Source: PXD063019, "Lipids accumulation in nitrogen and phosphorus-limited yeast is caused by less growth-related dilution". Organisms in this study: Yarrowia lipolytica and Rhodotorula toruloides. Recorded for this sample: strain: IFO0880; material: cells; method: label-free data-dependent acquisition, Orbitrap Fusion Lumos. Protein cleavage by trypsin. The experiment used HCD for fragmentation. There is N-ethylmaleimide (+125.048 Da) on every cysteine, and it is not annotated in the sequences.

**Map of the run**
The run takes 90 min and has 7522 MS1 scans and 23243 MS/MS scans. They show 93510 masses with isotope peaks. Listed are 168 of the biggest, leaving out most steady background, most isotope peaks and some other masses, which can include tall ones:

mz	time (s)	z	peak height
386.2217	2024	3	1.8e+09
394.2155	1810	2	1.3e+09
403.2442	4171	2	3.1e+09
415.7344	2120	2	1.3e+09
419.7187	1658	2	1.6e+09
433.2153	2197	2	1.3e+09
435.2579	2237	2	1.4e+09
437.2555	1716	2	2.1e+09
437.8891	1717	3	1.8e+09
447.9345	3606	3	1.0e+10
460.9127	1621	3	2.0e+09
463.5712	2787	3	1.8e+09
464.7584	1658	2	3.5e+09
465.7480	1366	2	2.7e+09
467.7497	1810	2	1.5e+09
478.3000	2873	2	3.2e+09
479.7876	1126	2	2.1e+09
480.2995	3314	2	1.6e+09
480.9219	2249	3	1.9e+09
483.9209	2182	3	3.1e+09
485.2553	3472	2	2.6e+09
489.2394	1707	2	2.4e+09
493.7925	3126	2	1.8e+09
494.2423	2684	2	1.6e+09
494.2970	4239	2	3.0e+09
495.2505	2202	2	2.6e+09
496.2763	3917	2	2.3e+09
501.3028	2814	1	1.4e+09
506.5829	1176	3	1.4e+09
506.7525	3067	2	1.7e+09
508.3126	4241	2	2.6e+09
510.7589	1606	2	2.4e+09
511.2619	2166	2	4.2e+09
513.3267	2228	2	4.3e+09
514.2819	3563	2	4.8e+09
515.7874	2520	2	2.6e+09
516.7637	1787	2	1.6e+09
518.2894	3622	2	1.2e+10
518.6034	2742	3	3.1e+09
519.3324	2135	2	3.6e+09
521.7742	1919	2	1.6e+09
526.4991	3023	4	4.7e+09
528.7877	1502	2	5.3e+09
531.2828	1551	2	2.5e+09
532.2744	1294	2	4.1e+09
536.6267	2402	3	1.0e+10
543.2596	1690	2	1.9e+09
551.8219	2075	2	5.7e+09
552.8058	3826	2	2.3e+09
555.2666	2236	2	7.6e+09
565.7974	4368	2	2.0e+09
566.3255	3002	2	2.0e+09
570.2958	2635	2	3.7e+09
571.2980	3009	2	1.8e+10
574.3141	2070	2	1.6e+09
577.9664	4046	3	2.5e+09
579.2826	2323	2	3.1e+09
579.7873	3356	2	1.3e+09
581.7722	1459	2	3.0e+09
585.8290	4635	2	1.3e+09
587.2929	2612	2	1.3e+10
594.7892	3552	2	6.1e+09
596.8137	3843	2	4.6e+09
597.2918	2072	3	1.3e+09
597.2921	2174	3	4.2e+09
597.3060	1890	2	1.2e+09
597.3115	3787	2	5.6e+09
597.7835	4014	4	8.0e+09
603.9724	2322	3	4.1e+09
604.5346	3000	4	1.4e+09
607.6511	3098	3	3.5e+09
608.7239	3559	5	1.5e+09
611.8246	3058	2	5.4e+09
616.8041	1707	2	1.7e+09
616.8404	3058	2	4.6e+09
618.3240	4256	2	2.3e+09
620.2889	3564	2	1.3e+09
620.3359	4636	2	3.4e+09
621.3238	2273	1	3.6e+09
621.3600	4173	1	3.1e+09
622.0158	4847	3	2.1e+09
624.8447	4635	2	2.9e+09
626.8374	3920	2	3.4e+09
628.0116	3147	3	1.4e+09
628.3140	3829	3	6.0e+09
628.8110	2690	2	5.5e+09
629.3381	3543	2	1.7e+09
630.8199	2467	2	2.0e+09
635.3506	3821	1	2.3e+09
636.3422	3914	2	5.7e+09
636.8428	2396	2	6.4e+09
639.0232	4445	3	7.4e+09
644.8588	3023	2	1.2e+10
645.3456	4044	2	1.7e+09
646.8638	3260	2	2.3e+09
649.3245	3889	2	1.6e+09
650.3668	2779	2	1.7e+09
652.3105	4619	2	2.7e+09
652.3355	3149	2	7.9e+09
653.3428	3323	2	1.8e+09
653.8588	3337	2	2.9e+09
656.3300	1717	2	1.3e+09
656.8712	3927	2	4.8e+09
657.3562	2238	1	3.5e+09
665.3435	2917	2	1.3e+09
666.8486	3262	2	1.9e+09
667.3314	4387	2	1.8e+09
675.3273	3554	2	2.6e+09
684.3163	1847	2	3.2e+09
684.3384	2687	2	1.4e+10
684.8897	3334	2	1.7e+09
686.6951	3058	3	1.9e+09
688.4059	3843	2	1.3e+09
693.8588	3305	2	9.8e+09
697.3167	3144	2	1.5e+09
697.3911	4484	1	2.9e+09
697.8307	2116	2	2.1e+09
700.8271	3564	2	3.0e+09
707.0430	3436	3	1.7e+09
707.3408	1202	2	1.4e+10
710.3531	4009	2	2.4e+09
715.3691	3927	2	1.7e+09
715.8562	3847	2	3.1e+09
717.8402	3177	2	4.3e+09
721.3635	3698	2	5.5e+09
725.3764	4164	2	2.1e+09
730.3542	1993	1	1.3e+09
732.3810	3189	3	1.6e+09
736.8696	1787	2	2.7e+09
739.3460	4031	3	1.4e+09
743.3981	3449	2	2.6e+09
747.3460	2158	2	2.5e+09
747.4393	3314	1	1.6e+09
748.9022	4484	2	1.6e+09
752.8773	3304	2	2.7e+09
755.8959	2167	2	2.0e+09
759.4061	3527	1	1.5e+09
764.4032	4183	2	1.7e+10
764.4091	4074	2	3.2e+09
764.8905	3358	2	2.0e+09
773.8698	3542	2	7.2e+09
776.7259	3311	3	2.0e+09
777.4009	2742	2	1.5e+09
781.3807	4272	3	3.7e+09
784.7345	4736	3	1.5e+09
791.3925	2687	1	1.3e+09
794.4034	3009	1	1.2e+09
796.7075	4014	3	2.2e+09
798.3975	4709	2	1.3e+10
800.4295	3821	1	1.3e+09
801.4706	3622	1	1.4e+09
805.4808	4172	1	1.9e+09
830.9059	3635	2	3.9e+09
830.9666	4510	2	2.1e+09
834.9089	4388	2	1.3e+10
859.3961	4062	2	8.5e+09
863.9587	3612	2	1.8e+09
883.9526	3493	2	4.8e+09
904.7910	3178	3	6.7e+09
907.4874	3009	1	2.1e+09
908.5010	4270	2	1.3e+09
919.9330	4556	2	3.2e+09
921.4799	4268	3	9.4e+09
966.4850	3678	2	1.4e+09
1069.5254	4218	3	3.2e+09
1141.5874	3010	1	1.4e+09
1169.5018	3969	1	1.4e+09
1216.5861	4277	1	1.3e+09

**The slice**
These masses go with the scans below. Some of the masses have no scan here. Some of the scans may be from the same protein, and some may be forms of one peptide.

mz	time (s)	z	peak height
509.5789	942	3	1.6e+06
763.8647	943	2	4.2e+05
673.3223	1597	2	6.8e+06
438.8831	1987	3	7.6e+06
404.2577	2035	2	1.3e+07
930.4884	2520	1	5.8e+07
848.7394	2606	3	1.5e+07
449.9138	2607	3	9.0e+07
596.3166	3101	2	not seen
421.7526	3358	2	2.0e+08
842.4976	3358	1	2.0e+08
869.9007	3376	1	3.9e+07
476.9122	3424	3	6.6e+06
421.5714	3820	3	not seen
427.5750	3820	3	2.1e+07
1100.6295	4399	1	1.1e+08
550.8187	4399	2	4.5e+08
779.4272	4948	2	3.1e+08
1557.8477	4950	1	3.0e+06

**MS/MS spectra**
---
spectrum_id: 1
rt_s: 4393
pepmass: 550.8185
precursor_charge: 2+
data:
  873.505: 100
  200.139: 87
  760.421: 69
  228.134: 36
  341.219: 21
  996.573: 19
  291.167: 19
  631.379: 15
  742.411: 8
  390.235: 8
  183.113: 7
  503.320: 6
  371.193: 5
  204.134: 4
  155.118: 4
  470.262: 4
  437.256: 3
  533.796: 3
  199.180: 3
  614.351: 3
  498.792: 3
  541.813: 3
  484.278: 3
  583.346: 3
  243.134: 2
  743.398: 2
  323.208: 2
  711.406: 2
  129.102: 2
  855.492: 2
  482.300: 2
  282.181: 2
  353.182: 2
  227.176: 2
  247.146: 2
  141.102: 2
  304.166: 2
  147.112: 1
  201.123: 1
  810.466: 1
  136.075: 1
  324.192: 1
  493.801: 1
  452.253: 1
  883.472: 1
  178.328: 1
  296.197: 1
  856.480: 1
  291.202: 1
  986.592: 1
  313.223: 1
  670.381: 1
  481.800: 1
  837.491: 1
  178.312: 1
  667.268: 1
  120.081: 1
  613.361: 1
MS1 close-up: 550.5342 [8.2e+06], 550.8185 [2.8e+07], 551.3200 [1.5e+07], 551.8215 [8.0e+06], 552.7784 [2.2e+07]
Assignment: NLIEQLVSGK (secure, 99%)
From: BY PROTMAP: gi|472587165|gb|EMS24664.1| zinc metalloprotease [Rhodosporidium toruloides NP11] gi|647394648|emb|CDR35881.1| RHTO0S01e09296g1_1 [Rhodosporidium toruloides] (FGENESH: predicted gene_2.470, A0A0K3CA83)
Fragment annotation: y8 = 873.505; a2 = 200.139; y7 = 760.421; b2 = 228.134; b3 = 341.219; y3 = 291.167; y6 = 631.379; y7-H2O = 742.411; y4 = 390.235; y5 = 503.320; int. IEQ = 371.193; y2 = 204.134; b4 = 470.262; y8 2+ = 437.256; int. LI-CO = 199.180; y6-NH3 = 614.351; precursor-H2O 2+ = 541.813; int. LIEQ = 484.278; int. IE = 243.134; y7-NH3 = 743.398; b3-H2O = 323.208; b6 = 711.406; y1-H2O = 129.102; y8-H2O = 855.492; int. IEQ-H2O = 353.182; int. LI = 227.176; y1 = 147.112; b7 = 810.466; b3-NH3 = 324.192; y9 2+ = 493.801; b4-H2O = 452.253; y8-NH3 = 856.480; y9 = 986.592; a3 = 313.223; y6-H2O = 613.361

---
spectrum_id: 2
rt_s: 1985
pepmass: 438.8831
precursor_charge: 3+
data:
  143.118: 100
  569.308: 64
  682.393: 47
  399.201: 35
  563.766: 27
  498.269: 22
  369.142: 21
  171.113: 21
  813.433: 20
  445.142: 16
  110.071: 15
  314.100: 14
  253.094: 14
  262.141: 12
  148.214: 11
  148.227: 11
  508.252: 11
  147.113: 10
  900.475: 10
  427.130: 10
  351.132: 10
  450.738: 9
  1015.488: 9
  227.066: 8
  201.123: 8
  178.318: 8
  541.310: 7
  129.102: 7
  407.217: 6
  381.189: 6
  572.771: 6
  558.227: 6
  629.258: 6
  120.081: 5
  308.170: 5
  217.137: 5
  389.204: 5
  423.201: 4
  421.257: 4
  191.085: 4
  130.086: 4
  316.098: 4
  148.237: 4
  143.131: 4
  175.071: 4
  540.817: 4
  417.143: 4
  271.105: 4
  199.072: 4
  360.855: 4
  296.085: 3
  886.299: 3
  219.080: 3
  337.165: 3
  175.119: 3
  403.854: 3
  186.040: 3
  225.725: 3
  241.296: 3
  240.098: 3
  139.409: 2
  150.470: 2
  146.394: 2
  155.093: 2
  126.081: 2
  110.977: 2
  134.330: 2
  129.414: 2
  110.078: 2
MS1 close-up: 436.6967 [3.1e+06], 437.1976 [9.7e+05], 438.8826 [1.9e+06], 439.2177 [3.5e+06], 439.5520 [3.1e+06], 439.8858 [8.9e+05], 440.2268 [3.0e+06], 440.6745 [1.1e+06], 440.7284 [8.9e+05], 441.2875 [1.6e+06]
Assignment: AVEDSMLAVHDK (secure, 99%)
From: Tubulin beta chain (RHTO0S_06e07888g, A0A061AWI8)
Fragment annotation: a2 = 143.118; y5 = 569.308; y6 = 682.393; y3 = 399.201; y10-H2O 2+ = 563.766; y4 = 498.269; b2 = 171.113; y7 = 813.433; immonium H = 110.071; int. HD = 253.094; y2 = 262.141; y9 2+ = 508.252; y1 = 147.113; y8 = 900.475; y8 2+ = 450.738; y9 = 1015.488; y1-H2O = 129.102; y7 2+ = 407.217; y3-H2O = 381.189; y10 2+ = 572.771; int. AVHD = 423.201; int. LAVH = 421.257; int. SM-CO = 191.085; y1-NH3 = 130.086; int. SM = 219.080

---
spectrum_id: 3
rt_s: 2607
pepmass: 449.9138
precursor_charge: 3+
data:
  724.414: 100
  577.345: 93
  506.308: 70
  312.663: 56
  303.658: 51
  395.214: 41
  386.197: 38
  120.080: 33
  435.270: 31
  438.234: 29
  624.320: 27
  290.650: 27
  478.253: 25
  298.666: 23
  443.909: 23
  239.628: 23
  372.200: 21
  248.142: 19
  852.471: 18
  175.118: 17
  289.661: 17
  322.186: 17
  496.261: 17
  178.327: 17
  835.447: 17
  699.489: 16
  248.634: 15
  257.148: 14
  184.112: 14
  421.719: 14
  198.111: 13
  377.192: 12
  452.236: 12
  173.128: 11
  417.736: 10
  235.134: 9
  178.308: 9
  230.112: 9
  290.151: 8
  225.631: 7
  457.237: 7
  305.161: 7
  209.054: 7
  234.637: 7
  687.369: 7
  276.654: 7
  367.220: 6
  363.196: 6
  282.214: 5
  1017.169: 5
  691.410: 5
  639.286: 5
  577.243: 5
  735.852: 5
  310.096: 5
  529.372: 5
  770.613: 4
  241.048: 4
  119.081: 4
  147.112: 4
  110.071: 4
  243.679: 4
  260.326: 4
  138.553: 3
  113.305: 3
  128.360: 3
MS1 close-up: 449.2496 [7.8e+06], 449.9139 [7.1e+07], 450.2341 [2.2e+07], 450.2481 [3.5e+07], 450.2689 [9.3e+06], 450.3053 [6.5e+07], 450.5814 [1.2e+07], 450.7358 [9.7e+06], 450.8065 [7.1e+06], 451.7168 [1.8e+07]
Assignment: RTHTQFAALFR (secure, 99%)
From: Tubulin beta chain (RHTO0S_06e07888g, A0A061AWI8)
Fragment annotation: y6 = 724.414; y5 = 577.345; y4 = 506.308; b5 2+ = 312.663; b5-H2O 2+ = 303.658; b3 = 395.214; b6 2+ = 386.197; immonium F = 120.080; y3 = 435.270; b5 = 624.320; b4-H2O = 478.253; precursor-H2O 3+ = 443.909; b4-H2O 2+ = 239.628; y7 = 852.471; y1 = 175.118; y2 = 322.186; b4 = 496.261; y7-NH3 = 835.447; b4 2+ = 248.634; b7 2+ = 421.719; b3 2+ = 198.111; b6-H2O 2+ = 377.192; int. TQ = 230.112; int. FAA = 290.151; b8 2+ = 457.237; y2-NH3 = 305.161; a3 = 367.220; immonium H = 110.071

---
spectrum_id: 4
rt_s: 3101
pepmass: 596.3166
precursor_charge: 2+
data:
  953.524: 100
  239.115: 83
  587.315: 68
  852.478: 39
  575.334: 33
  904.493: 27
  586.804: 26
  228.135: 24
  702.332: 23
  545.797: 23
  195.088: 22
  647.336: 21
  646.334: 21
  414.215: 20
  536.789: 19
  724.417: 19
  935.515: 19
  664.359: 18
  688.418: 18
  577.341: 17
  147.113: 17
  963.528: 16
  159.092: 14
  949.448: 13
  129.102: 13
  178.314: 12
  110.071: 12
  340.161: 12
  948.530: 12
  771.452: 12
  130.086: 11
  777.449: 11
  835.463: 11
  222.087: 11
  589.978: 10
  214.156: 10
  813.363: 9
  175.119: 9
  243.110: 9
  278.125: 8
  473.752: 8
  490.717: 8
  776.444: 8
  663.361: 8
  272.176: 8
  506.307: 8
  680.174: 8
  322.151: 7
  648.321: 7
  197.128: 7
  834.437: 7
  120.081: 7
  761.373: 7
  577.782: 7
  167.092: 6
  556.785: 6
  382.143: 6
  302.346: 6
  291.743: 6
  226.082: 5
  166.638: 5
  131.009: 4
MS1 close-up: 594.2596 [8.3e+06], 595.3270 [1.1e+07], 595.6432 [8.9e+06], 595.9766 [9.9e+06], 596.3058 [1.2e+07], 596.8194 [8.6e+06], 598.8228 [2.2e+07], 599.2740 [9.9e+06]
Relative to scan 3, this peptide measures about 156.10 Da lighter. Shared peaks include that scan's y1, y4, y5, y6 and y7. Shifted by that mass: that scan's b3 to 239.115 (b2 here), b4 to 340.161 (b3 here).
Assignment: THTQFAALFR (secure, 99%)
From: Tubulin beta chain (RHTO0S_06e07888g, A0A061AWI8)
Fragment annotation: y8 = 953.524; b2 = 239.115; precursor-H2O 2+ = 587.315; y7 = 852.478; y9 2+ = 545.797; y9-H2O 2+ = 536.789; y6 = 724.417; y8-H2O = 935.515; y5 = 577.341; immonium H = 110.071; b3 = 340.161; y7-NH3 = 835.463; y1 = 175.119; y4 = 506.307; b3-H2O = 322.151; immonium F = 120.081

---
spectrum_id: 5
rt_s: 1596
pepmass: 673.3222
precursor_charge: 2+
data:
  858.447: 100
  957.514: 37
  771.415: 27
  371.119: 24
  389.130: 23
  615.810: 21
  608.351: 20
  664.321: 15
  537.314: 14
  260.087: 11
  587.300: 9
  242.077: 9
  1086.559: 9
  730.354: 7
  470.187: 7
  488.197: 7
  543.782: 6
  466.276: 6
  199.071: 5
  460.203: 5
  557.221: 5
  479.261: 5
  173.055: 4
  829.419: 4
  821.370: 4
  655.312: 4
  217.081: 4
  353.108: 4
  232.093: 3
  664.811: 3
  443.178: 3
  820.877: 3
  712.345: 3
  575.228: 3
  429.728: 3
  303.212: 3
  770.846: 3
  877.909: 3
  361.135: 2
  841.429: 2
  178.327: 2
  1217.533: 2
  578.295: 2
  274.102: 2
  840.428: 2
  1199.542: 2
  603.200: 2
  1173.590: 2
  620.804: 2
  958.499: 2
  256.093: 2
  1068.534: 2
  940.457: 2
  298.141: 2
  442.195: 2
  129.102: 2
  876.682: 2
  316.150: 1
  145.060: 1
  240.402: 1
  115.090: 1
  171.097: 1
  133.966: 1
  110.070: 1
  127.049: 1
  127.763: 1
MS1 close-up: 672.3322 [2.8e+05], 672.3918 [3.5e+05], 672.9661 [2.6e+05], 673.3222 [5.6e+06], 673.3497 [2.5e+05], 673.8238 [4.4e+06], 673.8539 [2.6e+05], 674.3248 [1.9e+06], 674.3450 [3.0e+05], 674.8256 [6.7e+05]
Assignment: DGSEVSYAAYRK (secure, 99%)
From: BY PROTMAP: gi|472587165|gb|EMS24664.1| zinc metalloprotease [Rhodosporidium toruloides NP11] gi|647394648|emb|CDR35881.1| RHTO0S01e09296g1_1 [Rhodosporidium toruloides] (FGENESH: predicted gene_2.470, A0A0K3CA83)
Fragment annotation: y7 = 858.447; y8 = 957.514; y6 = 771.415; b4-H2O = 371.119; b4 = 389.130; y11 2+ = 615.810; y5 = 608.351; precursor-H2O 2+ = 664.321; y4 = 537.314; b3 = 260.087; y10 2+ = 587.300; b3-H2O = 242.077; y9 = 1086.559; b5-H2O = 470.187; b5 = 488.197; y9 2+ = 543.782; y3 = 466.276; int. SE-H2O = 199.071; a5 = 460.203; b6-H2O = 557.221; y8 2+ = 479.261; b2 = 173.055; int. SE = 217.081; a3 = 232.093; precursor-NH3 2+ = 664.811; b6 = 575.228; y7 2+ = 429.728; y2 = 303.212; a4 = 361.135; y10-H2O 2+ = 578.295; int. GSE = 274.102; y7-H2O = 840.428; b11 = 1199.542; y10 = 1173.590; int. GSE-H2O = 256.093; int. SEV-H2O = 298.141; y1-H2O = 129.102; int. SEV = 316.150; a2 = 145.060

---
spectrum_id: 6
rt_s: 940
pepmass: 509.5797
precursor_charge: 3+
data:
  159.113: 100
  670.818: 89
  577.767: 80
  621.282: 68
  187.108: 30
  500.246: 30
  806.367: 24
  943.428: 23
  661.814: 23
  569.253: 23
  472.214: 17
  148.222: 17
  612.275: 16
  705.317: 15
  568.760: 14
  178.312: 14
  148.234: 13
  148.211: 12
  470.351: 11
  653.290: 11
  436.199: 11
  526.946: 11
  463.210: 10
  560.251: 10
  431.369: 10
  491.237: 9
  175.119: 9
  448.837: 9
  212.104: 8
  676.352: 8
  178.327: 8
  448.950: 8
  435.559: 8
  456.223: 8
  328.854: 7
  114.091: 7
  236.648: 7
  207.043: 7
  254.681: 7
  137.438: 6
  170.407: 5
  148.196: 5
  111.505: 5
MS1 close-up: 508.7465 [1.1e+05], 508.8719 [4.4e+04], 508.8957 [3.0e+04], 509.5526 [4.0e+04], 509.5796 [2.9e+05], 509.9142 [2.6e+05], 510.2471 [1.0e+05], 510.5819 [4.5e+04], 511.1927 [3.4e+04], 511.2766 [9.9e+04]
Assignment: SVVSPNHTSEQGER (secure, 99%)
From: RHTO0S01e04676g1_1 (RHTO0S_01e04676g, A0A061ADN6)
Fragment annotation: a2 = 159.113; y12 2+ = 670.818; y10 2+ = 577.767; y11 2+ = 621.282; b2 = 187.108; y7 = 806.367; y8 = 943.428; y12-H2O 2+ = 661.814; y10-NH3 2+ = 569.253; y8 2+ = 472.214; y6 = 705.317; y10-H2O 2+ = 568.760; y8-H2O 2+ = 463.210; y1 = 175.119; int. PN = 212.104

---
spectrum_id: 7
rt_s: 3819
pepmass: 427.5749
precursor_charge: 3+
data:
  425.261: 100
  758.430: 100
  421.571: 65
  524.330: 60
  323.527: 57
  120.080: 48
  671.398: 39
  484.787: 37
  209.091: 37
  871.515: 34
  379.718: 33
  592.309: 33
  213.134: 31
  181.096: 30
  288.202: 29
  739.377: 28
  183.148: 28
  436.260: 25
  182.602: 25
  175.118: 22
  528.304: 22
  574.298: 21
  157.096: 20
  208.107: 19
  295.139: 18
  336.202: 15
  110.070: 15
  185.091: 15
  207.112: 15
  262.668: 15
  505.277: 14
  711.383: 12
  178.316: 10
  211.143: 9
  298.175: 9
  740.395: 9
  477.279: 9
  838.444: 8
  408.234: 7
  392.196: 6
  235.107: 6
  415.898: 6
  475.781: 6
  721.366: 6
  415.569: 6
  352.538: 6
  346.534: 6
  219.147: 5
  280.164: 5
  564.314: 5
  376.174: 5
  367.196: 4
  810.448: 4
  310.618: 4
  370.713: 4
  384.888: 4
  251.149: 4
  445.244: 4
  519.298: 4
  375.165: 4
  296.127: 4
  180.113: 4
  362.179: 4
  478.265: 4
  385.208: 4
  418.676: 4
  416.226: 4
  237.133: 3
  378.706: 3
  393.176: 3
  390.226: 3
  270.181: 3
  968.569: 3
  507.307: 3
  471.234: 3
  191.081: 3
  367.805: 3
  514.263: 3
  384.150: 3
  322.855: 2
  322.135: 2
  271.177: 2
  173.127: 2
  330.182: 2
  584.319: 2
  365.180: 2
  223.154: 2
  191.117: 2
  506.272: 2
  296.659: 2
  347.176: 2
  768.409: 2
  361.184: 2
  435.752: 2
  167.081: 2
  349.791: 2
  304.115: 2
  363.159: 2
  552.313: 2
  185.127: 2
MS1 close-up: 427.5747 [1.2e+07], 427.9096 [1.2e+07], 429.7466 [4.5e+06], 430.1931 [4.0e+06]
Assignment: QPSPLSFVHLR (secure, 99%)
From: PAN2-PAN3 deadenylation complex catalytic subunit PAN2 (FGENESH: predicted gene_1.187, A0A0K3CB17)
Fragment annotation: y3 = 425.261; y6 = 758.430; precursor-H2O 3+ = 421.571; y4 = 524.330; y8 3+ = 323.527; immonium F = 120.080; y5 = 671.398; y8 2+ = 484.787; b2-NH3 = 209.091; y7 = 871.515; y6 2+ = 379.718; b6-H2O = 592.309; y3 2+ = 213.134; y2 = 288.202; b7-H2O = 739.377; int. PL-CO = 183.148; y7 2+ = 436.260; y1 = 175.118; y9 2+ = 528.304; int. PS-CO = 157.096; b2-H2O = 208.107; b3-H2O = 295.139; y5 2+ = 336.202; immonium H = 110.070; int. PS = 185.091; int. SF-CO = 207.112; y4 2+ = 262.668; b5-H2O = 505.277; int. PL = 211.143; int. SPL = 298.175; b8-H2O = 838.444; y3-NH3 = 408.234; b4-H2O = 392.196; int. SF = 235.107; y8-H2O 2+ = 475.781; y9 3+ = 352.538; int. SPL-H2O = 280.164; y6-H2O 2+ = 370.713; y10 3+ = 384.888; int. HL = 251.149; int. PLSF = 445.244; y9-H2O 2+ = 519.298; b3-NH3 = 296.127; int. SPLS = 385.208; int. VH = 237.133; b4-NH3 = 393.176; y8 = 968.569; y4-NH3 = 507.307; int. SFVH = 471.234; y2-NH3 = 271.177; int. HL-CO = 223.154; int. PS-H2O = 167.081

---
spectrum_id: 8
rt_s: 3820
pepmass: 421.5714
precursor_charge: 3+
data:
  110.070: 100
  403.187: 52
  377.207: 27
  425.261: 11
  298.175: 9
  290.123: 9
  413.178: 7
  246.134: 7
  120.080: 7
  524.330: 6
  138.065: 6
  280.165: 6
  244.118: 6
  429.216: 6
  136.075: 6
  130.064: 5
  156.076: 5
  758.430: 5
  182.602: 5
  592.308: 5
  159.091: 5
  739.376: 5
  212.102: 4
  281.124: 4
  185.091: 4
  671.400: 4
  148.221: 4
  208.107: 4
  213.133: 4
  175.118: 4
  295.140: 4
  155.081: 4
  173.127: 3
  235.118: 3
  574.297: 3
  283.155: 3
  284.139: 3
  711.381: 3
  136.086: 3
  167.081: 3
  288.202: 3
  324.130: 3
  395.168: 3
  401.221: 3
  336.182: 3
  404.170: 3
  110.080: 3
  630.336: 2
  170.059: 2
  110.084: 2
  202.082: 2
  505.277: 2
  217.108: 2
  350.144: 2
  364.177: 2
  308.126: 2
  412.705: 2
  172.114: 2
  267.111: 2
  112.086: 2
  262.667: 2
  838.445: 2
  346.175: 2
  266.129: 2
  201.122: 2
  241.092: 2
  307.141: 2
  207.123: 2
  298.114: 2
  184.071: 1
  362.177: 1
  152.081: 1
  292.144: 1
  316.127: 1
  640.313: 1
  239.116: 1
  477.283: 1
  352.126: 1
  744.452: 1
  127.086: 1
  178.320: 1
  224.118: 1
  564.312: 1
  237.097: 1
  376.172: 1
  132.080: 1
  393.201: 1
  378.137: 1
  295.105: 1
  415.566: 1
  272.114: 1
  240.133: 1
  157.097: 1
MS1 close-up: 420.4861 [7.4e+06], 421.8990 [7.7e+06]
Against scan 7, this peptide measures about 18.01 Da lighter. Shared peaks include that scan's y1, y2, y3, y3 2+, y4, y4 2+, y5 and y6.
Assignment: QPS[Dehydrated]PLSFVHLR (favoured, 80%)
From: PAN2-PAN3 deadenylation complex catalytic subunit PAN2 (FGENESH: predicted gene_1.187, A0A0K3CB17), if the peptide is right
Fragment annotation: immonium H = 110.070; y3 = 425.261; int. PLS = 298.175; immonium F = 120.080; y4 = 524.330; int. S[Dehydrated]PL = 280.165; y6 = 758.430; b6 = 592.308; b7 = 739.376; y5 = 671.400; b2-H2O = 208.107; y3 2+ = 213.133; y1 = 175.118; b3 = 295.140; b6-H2O = 574.297; a7 = 711.381; y2 = 288.202; b5 = 505.277; immonium R-NH3 = 112.086; y4 2+ = 262.667; b8 = 838.445; a5 = 477.283; a6 = 564.312; precursor-H2O 3+ = 415.566

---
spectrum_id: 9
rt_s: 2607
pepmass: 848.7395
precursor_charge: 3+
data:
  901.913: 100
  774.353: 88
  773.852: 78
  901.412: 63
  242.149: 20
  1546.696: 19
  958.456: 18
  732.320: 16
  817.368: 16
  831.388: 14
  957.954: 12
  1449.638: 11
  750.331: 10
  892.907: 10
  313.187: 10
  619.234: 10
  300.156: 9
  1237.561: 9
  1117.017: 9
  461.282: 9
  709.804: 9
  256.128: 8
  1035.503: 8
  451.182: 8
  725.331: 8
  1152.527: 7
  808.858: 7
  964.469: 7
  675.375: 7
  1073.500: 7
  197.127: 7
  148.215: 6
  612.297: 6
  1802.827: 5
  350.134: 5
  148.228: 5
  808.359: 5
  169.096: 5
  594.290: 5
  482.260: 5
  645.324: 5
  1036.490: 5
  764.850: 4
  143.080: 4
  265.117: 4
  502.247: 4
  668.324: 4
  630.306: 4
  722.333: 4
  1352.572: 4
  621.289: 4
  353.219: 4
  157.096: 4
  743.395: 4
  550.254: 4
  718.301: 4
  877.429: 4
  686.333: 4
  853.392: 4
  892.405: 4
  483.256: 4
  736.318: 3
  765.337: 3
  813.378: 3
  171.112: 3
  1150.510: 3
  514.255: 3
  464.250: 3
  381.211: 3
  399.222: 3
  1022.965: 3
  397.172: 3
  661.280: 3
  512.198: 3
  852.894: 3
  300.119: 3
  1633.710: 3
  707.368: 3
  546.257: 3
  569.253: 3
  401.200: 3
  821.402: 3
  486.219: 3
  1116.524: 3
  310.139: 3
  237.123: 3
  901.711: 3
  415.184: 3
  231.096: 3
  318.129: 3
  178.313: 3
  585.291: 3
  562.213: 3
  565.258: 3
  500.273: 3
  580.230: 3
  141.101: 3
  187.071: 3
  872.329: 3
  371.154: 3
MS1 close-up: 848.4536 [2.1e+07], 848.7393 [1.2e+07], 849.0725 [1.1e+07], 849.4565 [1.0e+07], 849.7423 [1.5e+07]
Assignment: AAVASTELPASPPDSDASSDVDSARK (secure, 99%)
From: Thiazole biosynthetic enzyme (FGENESH: predicted gene_9.38, A0A0K3CNT2)
Fragment annotation: y18 2+ isotope = 901.913; y15 2+ isotope = 774.353; y15 2+ = 773.852; y18 2+ = 901.412; b3 = 242.149; y15 = 1546.696; y19 2+ isotope = 958.456; y16 2+ = 817.368; y19 2+ = 957.954; y14 = 1449.638; y18-NH3 2+ = 892.907; b4 = 313.187; y12 = 1237.561; y4 = 461.282; int. PAS = 256.128; y10 = 1035.503; y14 2+ = 725.331; y16-NH3 2+ = 808.858; y9 = 964.469; y6 = 675.375; b7-H2O = 612.297; y16-H2O 2+ = 808.359; int. PA = 169.096; y15-H2O 2+ = 764.850; b2 = 143.080; b7 = 630.306; y13 = 1352.572; b8 = 743.395; y8 = 877.429; y17 2+ isotope = 853.392; y18-H2O 2+ = 892.405; b6-H2O = 483.256; y15-NH3 2+ = 765.337; int. AV = 171.112; int. SPPD = 397.172; int. PPDSD = 512.198; y17 2+ = 852.894; int. PDS = 300.119; y16 = 1633.710; y22 2+ = 1116.524; int. PPD = 310.139; int. TE = 231.096; int. STE = 318.129; int. PASPPD = 565.258; int. PA-CO = 141.101; int. DA = 187.071

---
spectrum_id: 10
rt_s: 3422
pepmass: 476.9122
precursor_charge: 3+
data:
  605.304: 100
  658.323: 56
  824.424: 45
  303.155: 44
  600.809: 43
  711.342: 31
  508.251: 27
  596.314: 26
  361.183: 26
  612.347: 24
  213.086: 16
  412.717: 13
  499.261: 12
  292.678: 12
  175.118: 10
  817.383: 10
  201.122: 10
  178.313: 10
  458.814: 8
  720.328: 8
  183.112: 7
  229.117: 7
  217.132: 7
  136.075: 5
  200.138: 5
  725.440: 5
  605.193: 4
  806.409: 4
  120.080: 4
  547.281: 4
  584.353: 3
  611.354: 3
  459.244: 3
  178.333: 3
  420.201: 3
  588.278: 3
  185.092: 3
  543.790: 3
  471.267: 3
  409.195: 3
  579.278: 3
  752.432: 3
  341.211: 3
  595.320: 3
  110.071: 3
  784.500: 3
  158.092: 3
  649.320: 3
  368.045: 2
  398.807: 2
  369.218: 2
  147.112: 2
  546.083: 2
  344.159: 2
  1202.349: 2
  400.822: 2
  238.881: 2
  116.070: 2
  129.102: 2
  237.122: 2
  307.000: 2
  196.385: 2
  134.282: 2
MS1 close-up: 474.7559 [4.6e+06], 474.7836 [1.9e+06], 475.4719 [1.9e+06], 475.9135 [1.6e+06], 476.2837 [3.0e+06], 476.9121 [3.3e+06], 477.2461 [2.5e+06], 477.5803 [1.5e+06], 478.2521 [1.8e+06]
Assignment: LDNRLPDPFGER (secure, 99%)
From: Glycosyltransferase family 32 protein (AAT19DRAFT_13043, A0A2T0ADE1)
Fragment annotation: y5 = 605.304; y11 2+ = 658.323; b7 = 824.424; y5 2+ = 303.155; y10 2+ = 600.809; y4 = 508.251; y3 = 361.183; b5 = 612.347; int. PD = 213.086; b7 2+ = 412.717; b4 = 499.261; y1 = 175.118; y7 = 817.383; a2 = 201.122; y6 = 720.328; b2 = 229.117; b7-H2O = 806.409; immonium F = 120.080; a5 = 584.353; y5-NH3 = 588.278; int. PD-CO = 185.092; y9 2+ = 543.790; a4 = 471.267; y7 2+ = 409.195; b5-NH3 = 595.320; y1-NH3 = 158.092; y11-H2O 2+ = 649.320; y3-NH3 = 344.159

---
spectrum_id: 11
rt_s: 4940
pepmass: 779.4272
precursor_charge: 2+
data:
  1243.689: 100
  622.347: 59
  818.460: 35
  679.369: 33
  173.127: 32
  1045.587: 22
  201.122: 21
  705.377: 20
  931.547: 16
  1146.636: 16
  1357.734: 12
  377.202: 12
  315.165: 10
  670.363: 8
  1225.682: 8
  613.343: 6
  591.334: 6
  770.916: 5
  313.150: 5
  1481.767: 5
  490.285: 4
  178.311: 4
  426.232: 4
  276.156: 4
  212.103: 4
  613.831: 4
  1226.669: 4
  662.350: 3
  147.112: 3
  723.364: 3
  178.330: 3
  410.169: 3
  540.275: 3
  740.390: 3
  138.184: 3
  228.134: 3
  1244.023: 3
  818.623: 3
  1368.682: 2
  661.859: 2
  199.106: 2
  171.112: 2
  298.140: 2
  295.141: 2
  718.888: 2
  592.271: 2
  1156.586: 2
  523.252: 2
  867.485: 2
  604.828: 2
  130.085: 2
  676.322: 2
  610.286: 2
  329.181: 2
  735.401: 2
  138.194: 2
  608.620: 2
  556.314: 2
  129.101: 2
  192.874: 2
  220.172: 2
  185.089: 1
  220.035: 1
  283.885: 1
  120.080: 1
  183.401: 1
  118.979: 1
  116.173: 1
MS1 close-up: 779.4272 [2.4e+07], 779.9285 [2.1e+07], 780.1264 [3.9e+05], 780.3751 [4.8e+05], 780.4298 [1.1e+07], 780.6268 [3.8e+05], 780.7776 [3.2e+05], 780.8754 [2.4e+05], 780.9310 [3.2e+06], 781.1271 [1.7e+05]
Assignment: SLNPTNLLNTLTEK (secure, 99%)
From: BY PROTMAP: gi|472587165|gb|EMS24664.1| zinc metalloprotease [Rhodosporidium toruloides NP11] gi|647394648|emb|CDR35881.1| RHTO0S01e09296g1_1 [Rhodosporidium toruloides] (FGENESH: predicted gene_2.470, A0A0K3CA83)
Fragment annotation: y11 = 1243.689; y11 2+ = 622.347; y7 = 818.460; y12 2+ = 679.369; a2 = 173.127; y9 = 1045.587; b2 = 201.122; y6 = 705.377; y8 = 931.547; y10 = 1146.636; y12 = 1357.734; y3 = 377.202; b3 = 315.165; y12-H2O 2+ = 670.363; y11-H2O = 1225.682; y11-H2O 2+ = 613.343; y5 = 591.334; precursor-NH3 2+ = 770.916; int. NPT = 313.150; y4 = 490.285; int. LNPT = 426.232; y2 = 276.156; int. NP = 212.103; y11-NH3 2+ = 613.831; y11-NH3 = 1226.669; y1 = 147.112; b7-NH3 = 723.364; b7 = 740.390; int. LN = 228.134; int. PT = 199.106; int. PT-CO = 171.112; b3-NH3 = 298.140; int. NPT-H2O = 295.141; y1-NH3 = 130.085; b6-NH3 = 610.286; int. TNL = 329.181; y1-H2O = 129.101

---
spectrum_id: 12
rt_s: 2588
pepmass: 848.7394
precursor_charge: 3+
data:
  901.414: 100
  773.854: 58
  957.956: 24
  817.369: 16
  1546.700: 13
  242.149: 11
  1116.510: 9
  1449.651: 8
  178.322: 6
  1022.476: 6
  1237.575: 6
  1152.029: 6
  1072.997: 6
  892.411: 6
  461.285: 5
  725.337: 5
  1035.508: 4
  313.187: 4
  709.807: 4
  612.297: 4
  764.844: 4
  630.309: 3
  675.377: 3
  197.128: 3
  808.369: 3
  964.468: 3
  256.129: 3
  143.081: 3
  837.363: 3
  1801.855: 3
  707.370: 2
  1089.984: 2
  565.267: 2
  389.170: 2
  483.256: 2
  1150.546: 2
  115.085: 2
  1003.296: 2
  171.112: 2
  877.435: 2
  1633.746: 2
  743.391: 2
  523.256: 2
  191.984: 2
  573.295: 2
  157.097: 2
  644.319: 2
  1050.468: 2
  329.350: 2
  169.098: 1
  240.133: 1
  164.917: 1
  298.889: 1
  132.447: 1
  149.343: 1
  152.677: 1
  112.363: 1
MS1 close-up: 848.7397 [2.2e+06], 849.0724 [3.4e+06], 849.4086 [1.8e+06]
Same precursor as scan 9 and at about the same time. Recurring here: scan 9's y14, y14 2+, y15, y15 2+, y16 2+, y18 2+, y19 2+ and y22 2+.
Assignment: AAVASTELPASPPDSDASSDVDSARK (secure, 99%)
From: Thiazole biosynthetic enzyme (FGENESH: predicted gene_9.38, A0A0K3CNT2)
Fragment annotation: y18 2+ = 901.414; y15 2+ = 773.854; y19 2+ = 957.956; y16 2+ = 817.369; y15 = 1546.700; b3 = 242.149; y22 2+ = 1116.510; y14 = 1449.651; y20 2+ = 1022.476; y12 = 1237.575; y23 2+ = 1152.029; y21 2+ = 1072.997; y18-H2O 2+ = 892.411; y4 = 461.285; y14 2+ = 725.337; y10 = 1035.508; b4 = 313.187; b7-H2O = 612.297; y15-H2O 2+ = 764.844; b7 = 630.309; y6 = 675.377; y16-H2O 2+ = 808.369; y9 = 964.468; int. PAS = 256.129; b2 = 143.081; y18 = 1801.855; int. ASTE = 389.170; b6-H2O = 483.256; y11 = 1150.546; a2 = 115.085; int. AV = 171.112; y8 = 877.435; y16 = 1633.746; b8 = 743.391; int. PA = 169.098

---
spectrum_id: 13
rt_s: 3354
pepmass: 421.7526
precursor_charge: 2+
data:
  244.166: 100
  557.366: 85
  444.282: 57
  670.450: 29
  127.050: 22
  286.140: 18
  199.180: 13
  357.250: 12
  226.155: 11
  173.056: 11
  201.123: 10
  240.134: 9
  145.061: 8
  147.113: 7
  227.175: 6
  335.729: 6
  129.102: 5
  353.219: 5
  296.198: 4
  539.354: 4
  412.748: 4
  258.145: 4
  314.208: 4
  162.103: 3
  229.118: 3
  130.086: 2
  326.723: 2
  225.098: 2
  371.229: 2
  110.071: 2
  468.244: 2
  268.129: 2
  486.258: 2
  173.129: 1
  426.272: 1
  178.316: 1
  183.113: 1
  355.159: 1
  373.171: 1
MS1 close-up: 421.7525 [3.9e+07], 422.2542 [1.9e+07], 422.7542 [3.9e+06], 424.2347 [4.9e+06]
Assignment: GDILSLPK (secure, 99%)
From: BY PROTMAP: gi|472587165|gb|EMS24664.1| zinc metalloprotease [Rhodosporidium toruloides NP11] gi|647394648|emb|CDR35881.1| RHTO0S01e09296g1_1 [Rhodosporidium toruloides] (FGENESH: predicted gene_2.470, A0A0K3CA83)
Fragment annotation: y2 = 244.166; y5 = 557.366; y4 = 444.282; y6 = 670.450; b3 = 286.140; int. IL-CO = 199.180; y3 = 357.250; y2-H2O = 226.155; b2 = 173.056; int. LS = 201.123; a2 = 145.061; y1 = 147.113; int. IL = 227.175; y6 2+ = 335.729; y1-H2O = 129.102; int. ILS-H2O = 296.198; y5-H2O = 539.354; precursor-H2O 2+ = 412.748; a3 = 258.145; int. ILS = 314.208; int. DI = 229.118; y1-NH3 = 130.086; y6-H2O 2+ = 326.723; b5-H2O = 468.244; b3-H2O = 268.129; b5 = 486.258; int. LS-CO = 173.129; y4-H2O = 426.272; int. LS-H2O = 183.113

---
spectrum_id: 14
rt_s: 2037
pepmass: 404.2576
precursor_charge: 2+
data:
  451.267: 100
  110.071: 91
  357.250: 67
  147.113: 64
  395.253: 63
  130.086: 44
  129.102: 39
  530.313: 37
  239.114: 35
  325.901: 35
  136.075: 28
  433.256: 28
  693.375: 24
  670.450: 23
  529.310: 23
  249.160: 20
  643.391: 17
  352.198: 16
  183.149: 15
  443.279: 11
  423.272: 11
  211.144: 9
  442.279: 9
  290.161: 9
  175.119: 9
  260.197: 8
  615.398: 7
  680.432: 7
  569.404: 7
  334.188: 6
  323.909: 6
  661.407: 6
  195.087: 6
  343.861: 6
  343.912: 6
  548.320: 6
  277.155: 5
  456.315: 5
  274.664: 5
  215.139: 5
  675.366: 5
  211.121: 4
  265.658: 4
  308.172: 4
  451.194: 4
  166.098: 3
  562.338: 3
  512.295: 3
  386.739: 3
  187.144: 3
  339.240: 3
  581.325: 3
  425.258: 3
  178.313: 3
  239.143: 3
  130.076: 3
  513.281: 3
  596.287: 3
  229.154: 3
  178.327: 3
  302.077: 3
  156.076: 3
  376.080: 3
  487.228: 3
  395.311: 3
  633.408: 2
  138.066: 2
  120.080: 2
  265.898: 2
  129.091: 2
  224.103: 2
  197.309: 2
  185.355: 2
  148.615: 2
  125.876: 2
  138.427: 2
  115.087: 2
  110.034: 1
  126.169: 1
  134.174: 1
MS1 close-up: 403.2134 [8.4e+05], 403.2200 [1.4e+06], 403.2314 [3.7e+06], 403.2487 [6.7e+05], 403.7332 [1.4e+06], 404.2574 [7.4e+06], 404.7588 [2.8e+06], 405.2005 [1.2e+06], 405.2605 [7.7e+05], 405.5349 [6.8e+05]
Assignment: HTLVPLK (secure, 99%)
From: PAN2-PAN3 deadenylation complex catalytic subunit PAN2 (FGENESH: predicted gene_1.187, A0A0K3CB17)
Fragment annotation: b4 = 451.267; immonium H = 110.071; y3 = 357.250; y1 = 147.113; precursor-H2O 2+ = 395.253; y1-NH3 = 130.086; y1-H2O = 129.102; b5-H2O = 530.313; b2 = 239.114; b4-H2O = 433.256; y6 = 670.450; b6-H2O = 643.391; b3 = 352.198; int. PL-CO = 183.149; a4 = 423.272; int. PL = 211.144; y2 = 260.197; y5 = 569.404; b3-H2O = 334.188; b6 = 661.407; b5 = 548.320; y4 = 456.315; b5 2+ = 274.664; int. TL = 215.139; a2 = 211.121; b5-H2O 2+ = 265.658; int. TL-CO = 187.144; y3-H2O = 339.240; a6 = 633.408

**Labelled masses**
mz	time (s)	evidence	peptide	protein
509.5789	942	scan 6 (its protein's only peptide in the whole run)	SVVSPNHTSEQGER	RHTO0S01e04676g1_1 (A0A061ADN6) (rests on one peptide)
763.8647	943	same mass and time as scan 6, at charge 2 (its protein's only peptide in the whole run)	SVVSPNHTSEQGER	RHTO0S01e04676g1_1 (A0A061ADN6) (rests on one peptide)
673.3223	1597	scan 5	DGSEVSYAAYRK	BY PROTMAP: gi|472587165|gb|EMS24664.1| zinc metalloprotease [Rhodosporidium toruloides NP11] gi|647394648|emb|CDR35881.1| RHTO0S01e09296g1_1 [Rhodosporidium toruloides] (A0A0K3CA83)
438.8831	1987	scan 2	AVEDSMLAVHDK	Tubulin beta chain (A0A061AWI8)
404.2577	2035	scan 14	HTLVPLK	PAN2-PAN3 deadenylation complex catalytic subunit PAN2 (A0A0K3CB17)
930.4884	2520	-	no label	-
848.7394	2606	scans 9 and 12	AAVASTELPASPPDSDASSDVDSARK	Thiazole biosynthetic enzyme (A0A0K3CNT2)
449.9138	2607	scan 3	RTHTQFAALFR	Tubulin beta chain (A0A061AWI8)
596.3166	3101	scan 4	THTQFAALFR	Tubulin beta chain (A0A061AWI8)
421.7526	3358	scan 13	GDILSLPK	BY PROTMAP: gi|472587165|gb|EMS24664.1| zinc metalloprotease [Rhodosporidium toruloides NP11] gi|647394648|emb|CDR35881.1| RHTO0S01e09296g1_1 [Rhodosporidium toruloides] (A0A0K3CA83)
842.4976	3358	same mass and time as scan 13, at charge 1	GDILSLPK	BY PROTMAP: gi|472587165|gb|EMS24664.1| zinc metalloprotease [Rhodosporidium toruloides NP11] gi|647394648|emb|CDR35881.1| RHTO0S01e09296g1_1 [Rhodosporidium toruloides] (A0A0K3CA83)
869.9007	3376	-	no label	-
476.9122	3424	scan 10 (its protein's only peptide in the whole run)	LDNRLPDPFGER	Glycosyltransferase family 32 protein (A0A2T0ADE1) (rests on one peptide)
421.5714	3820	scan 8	QPS[Dehydrated]PLSFVHLR (uncertain)	PAN2-PAN3 deadenylation complex catalytic subunit PAN2 (A0A0K3CB17), if the peptide is right
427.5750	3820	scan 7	QPSPLSFVHLR	PAN2-PAN3 deadenylation complex catalytic subunit PAN2 (A0A0K3CB17)
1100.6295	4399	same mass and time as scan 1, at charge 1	NLIEQLVSGK	BY PROTMAP: gi|472587165|gb|EMS24664.1| zinc metalloprotease [Rhodosporidium toruloides NP11] gi|647394648|emb|CDR35881.1| RHTO0S01e09296g1_1 [Rhodosporidium toruloides] (A0A0K3CA83)
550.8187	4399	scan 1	NLIEQLVSGK	BY PROTMAP: gi|472587165|gb|EMS24664.1| zinc metalloprotease [Rhodosporidium toruloides NP11] gi|647394648|emb|CDR35881.1| RHTO0S01e09296g1_1 [Rhodosporidium toruloides] (A0A0K3CA83)
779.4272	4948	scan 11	SLNPTNLLNTLTEK	BY PROTMAP: gi|472587165|gb|EMS24664.1| zinc metalloprotease [Rhodosporidium toruloides NP11] gi|647394648|emb|CDR35881.1| RHTO0S01e09296g1_1 [Rhodosporidium toruloides] (A0A0K3CA83)
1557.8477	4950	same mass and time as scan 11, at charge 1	SLNPTNLLNTLTEK	BY PROTMAP: gi|472587165|gb|EMS24664.1| zinc metalloprotease [Rhodosporidium toruloides NP11] gi|647394648|emb|CDR35881.1| RHTO0S01e09296g1_1 [Rhodosporidium toruloides] (A0A0K3CA83)

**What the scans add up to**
- Scans 1, 5, 11 and 13: 4 peptides of BY PROTMAP: gi|472587165|gb|EMS24664.1| zinc metalloprotease [Rhodosporidium toruloides NP11] gi|647394648|emb|CDR35881.1| RHTO0S01e09296g1_1 [Rhodosporidium toruloides] (FGENESH: predicted gene_2.470, A0A0K3CA83). These scans cover residues 242-255, 718-729, 787-794 and 923-932 of its 1066 residues.
- Scans 2, 3 and 4: 3 peptides of Tubulin beta chain (RHTO0S_06e07888g, A0A061AWI8). These scans cover residues 327-338 and 382-392 of its 451 residues.
- Scans 7 and 14: 2 peptides of PAN2-PAN3 deadenylation complex catalytic subunit PAN2 (FGENESH: predicted gene_1.187, A0A0K3CB17). These scans cover residues 159-169 and 1001-1007 of its 1176 residues. Scan 8 may belong here too.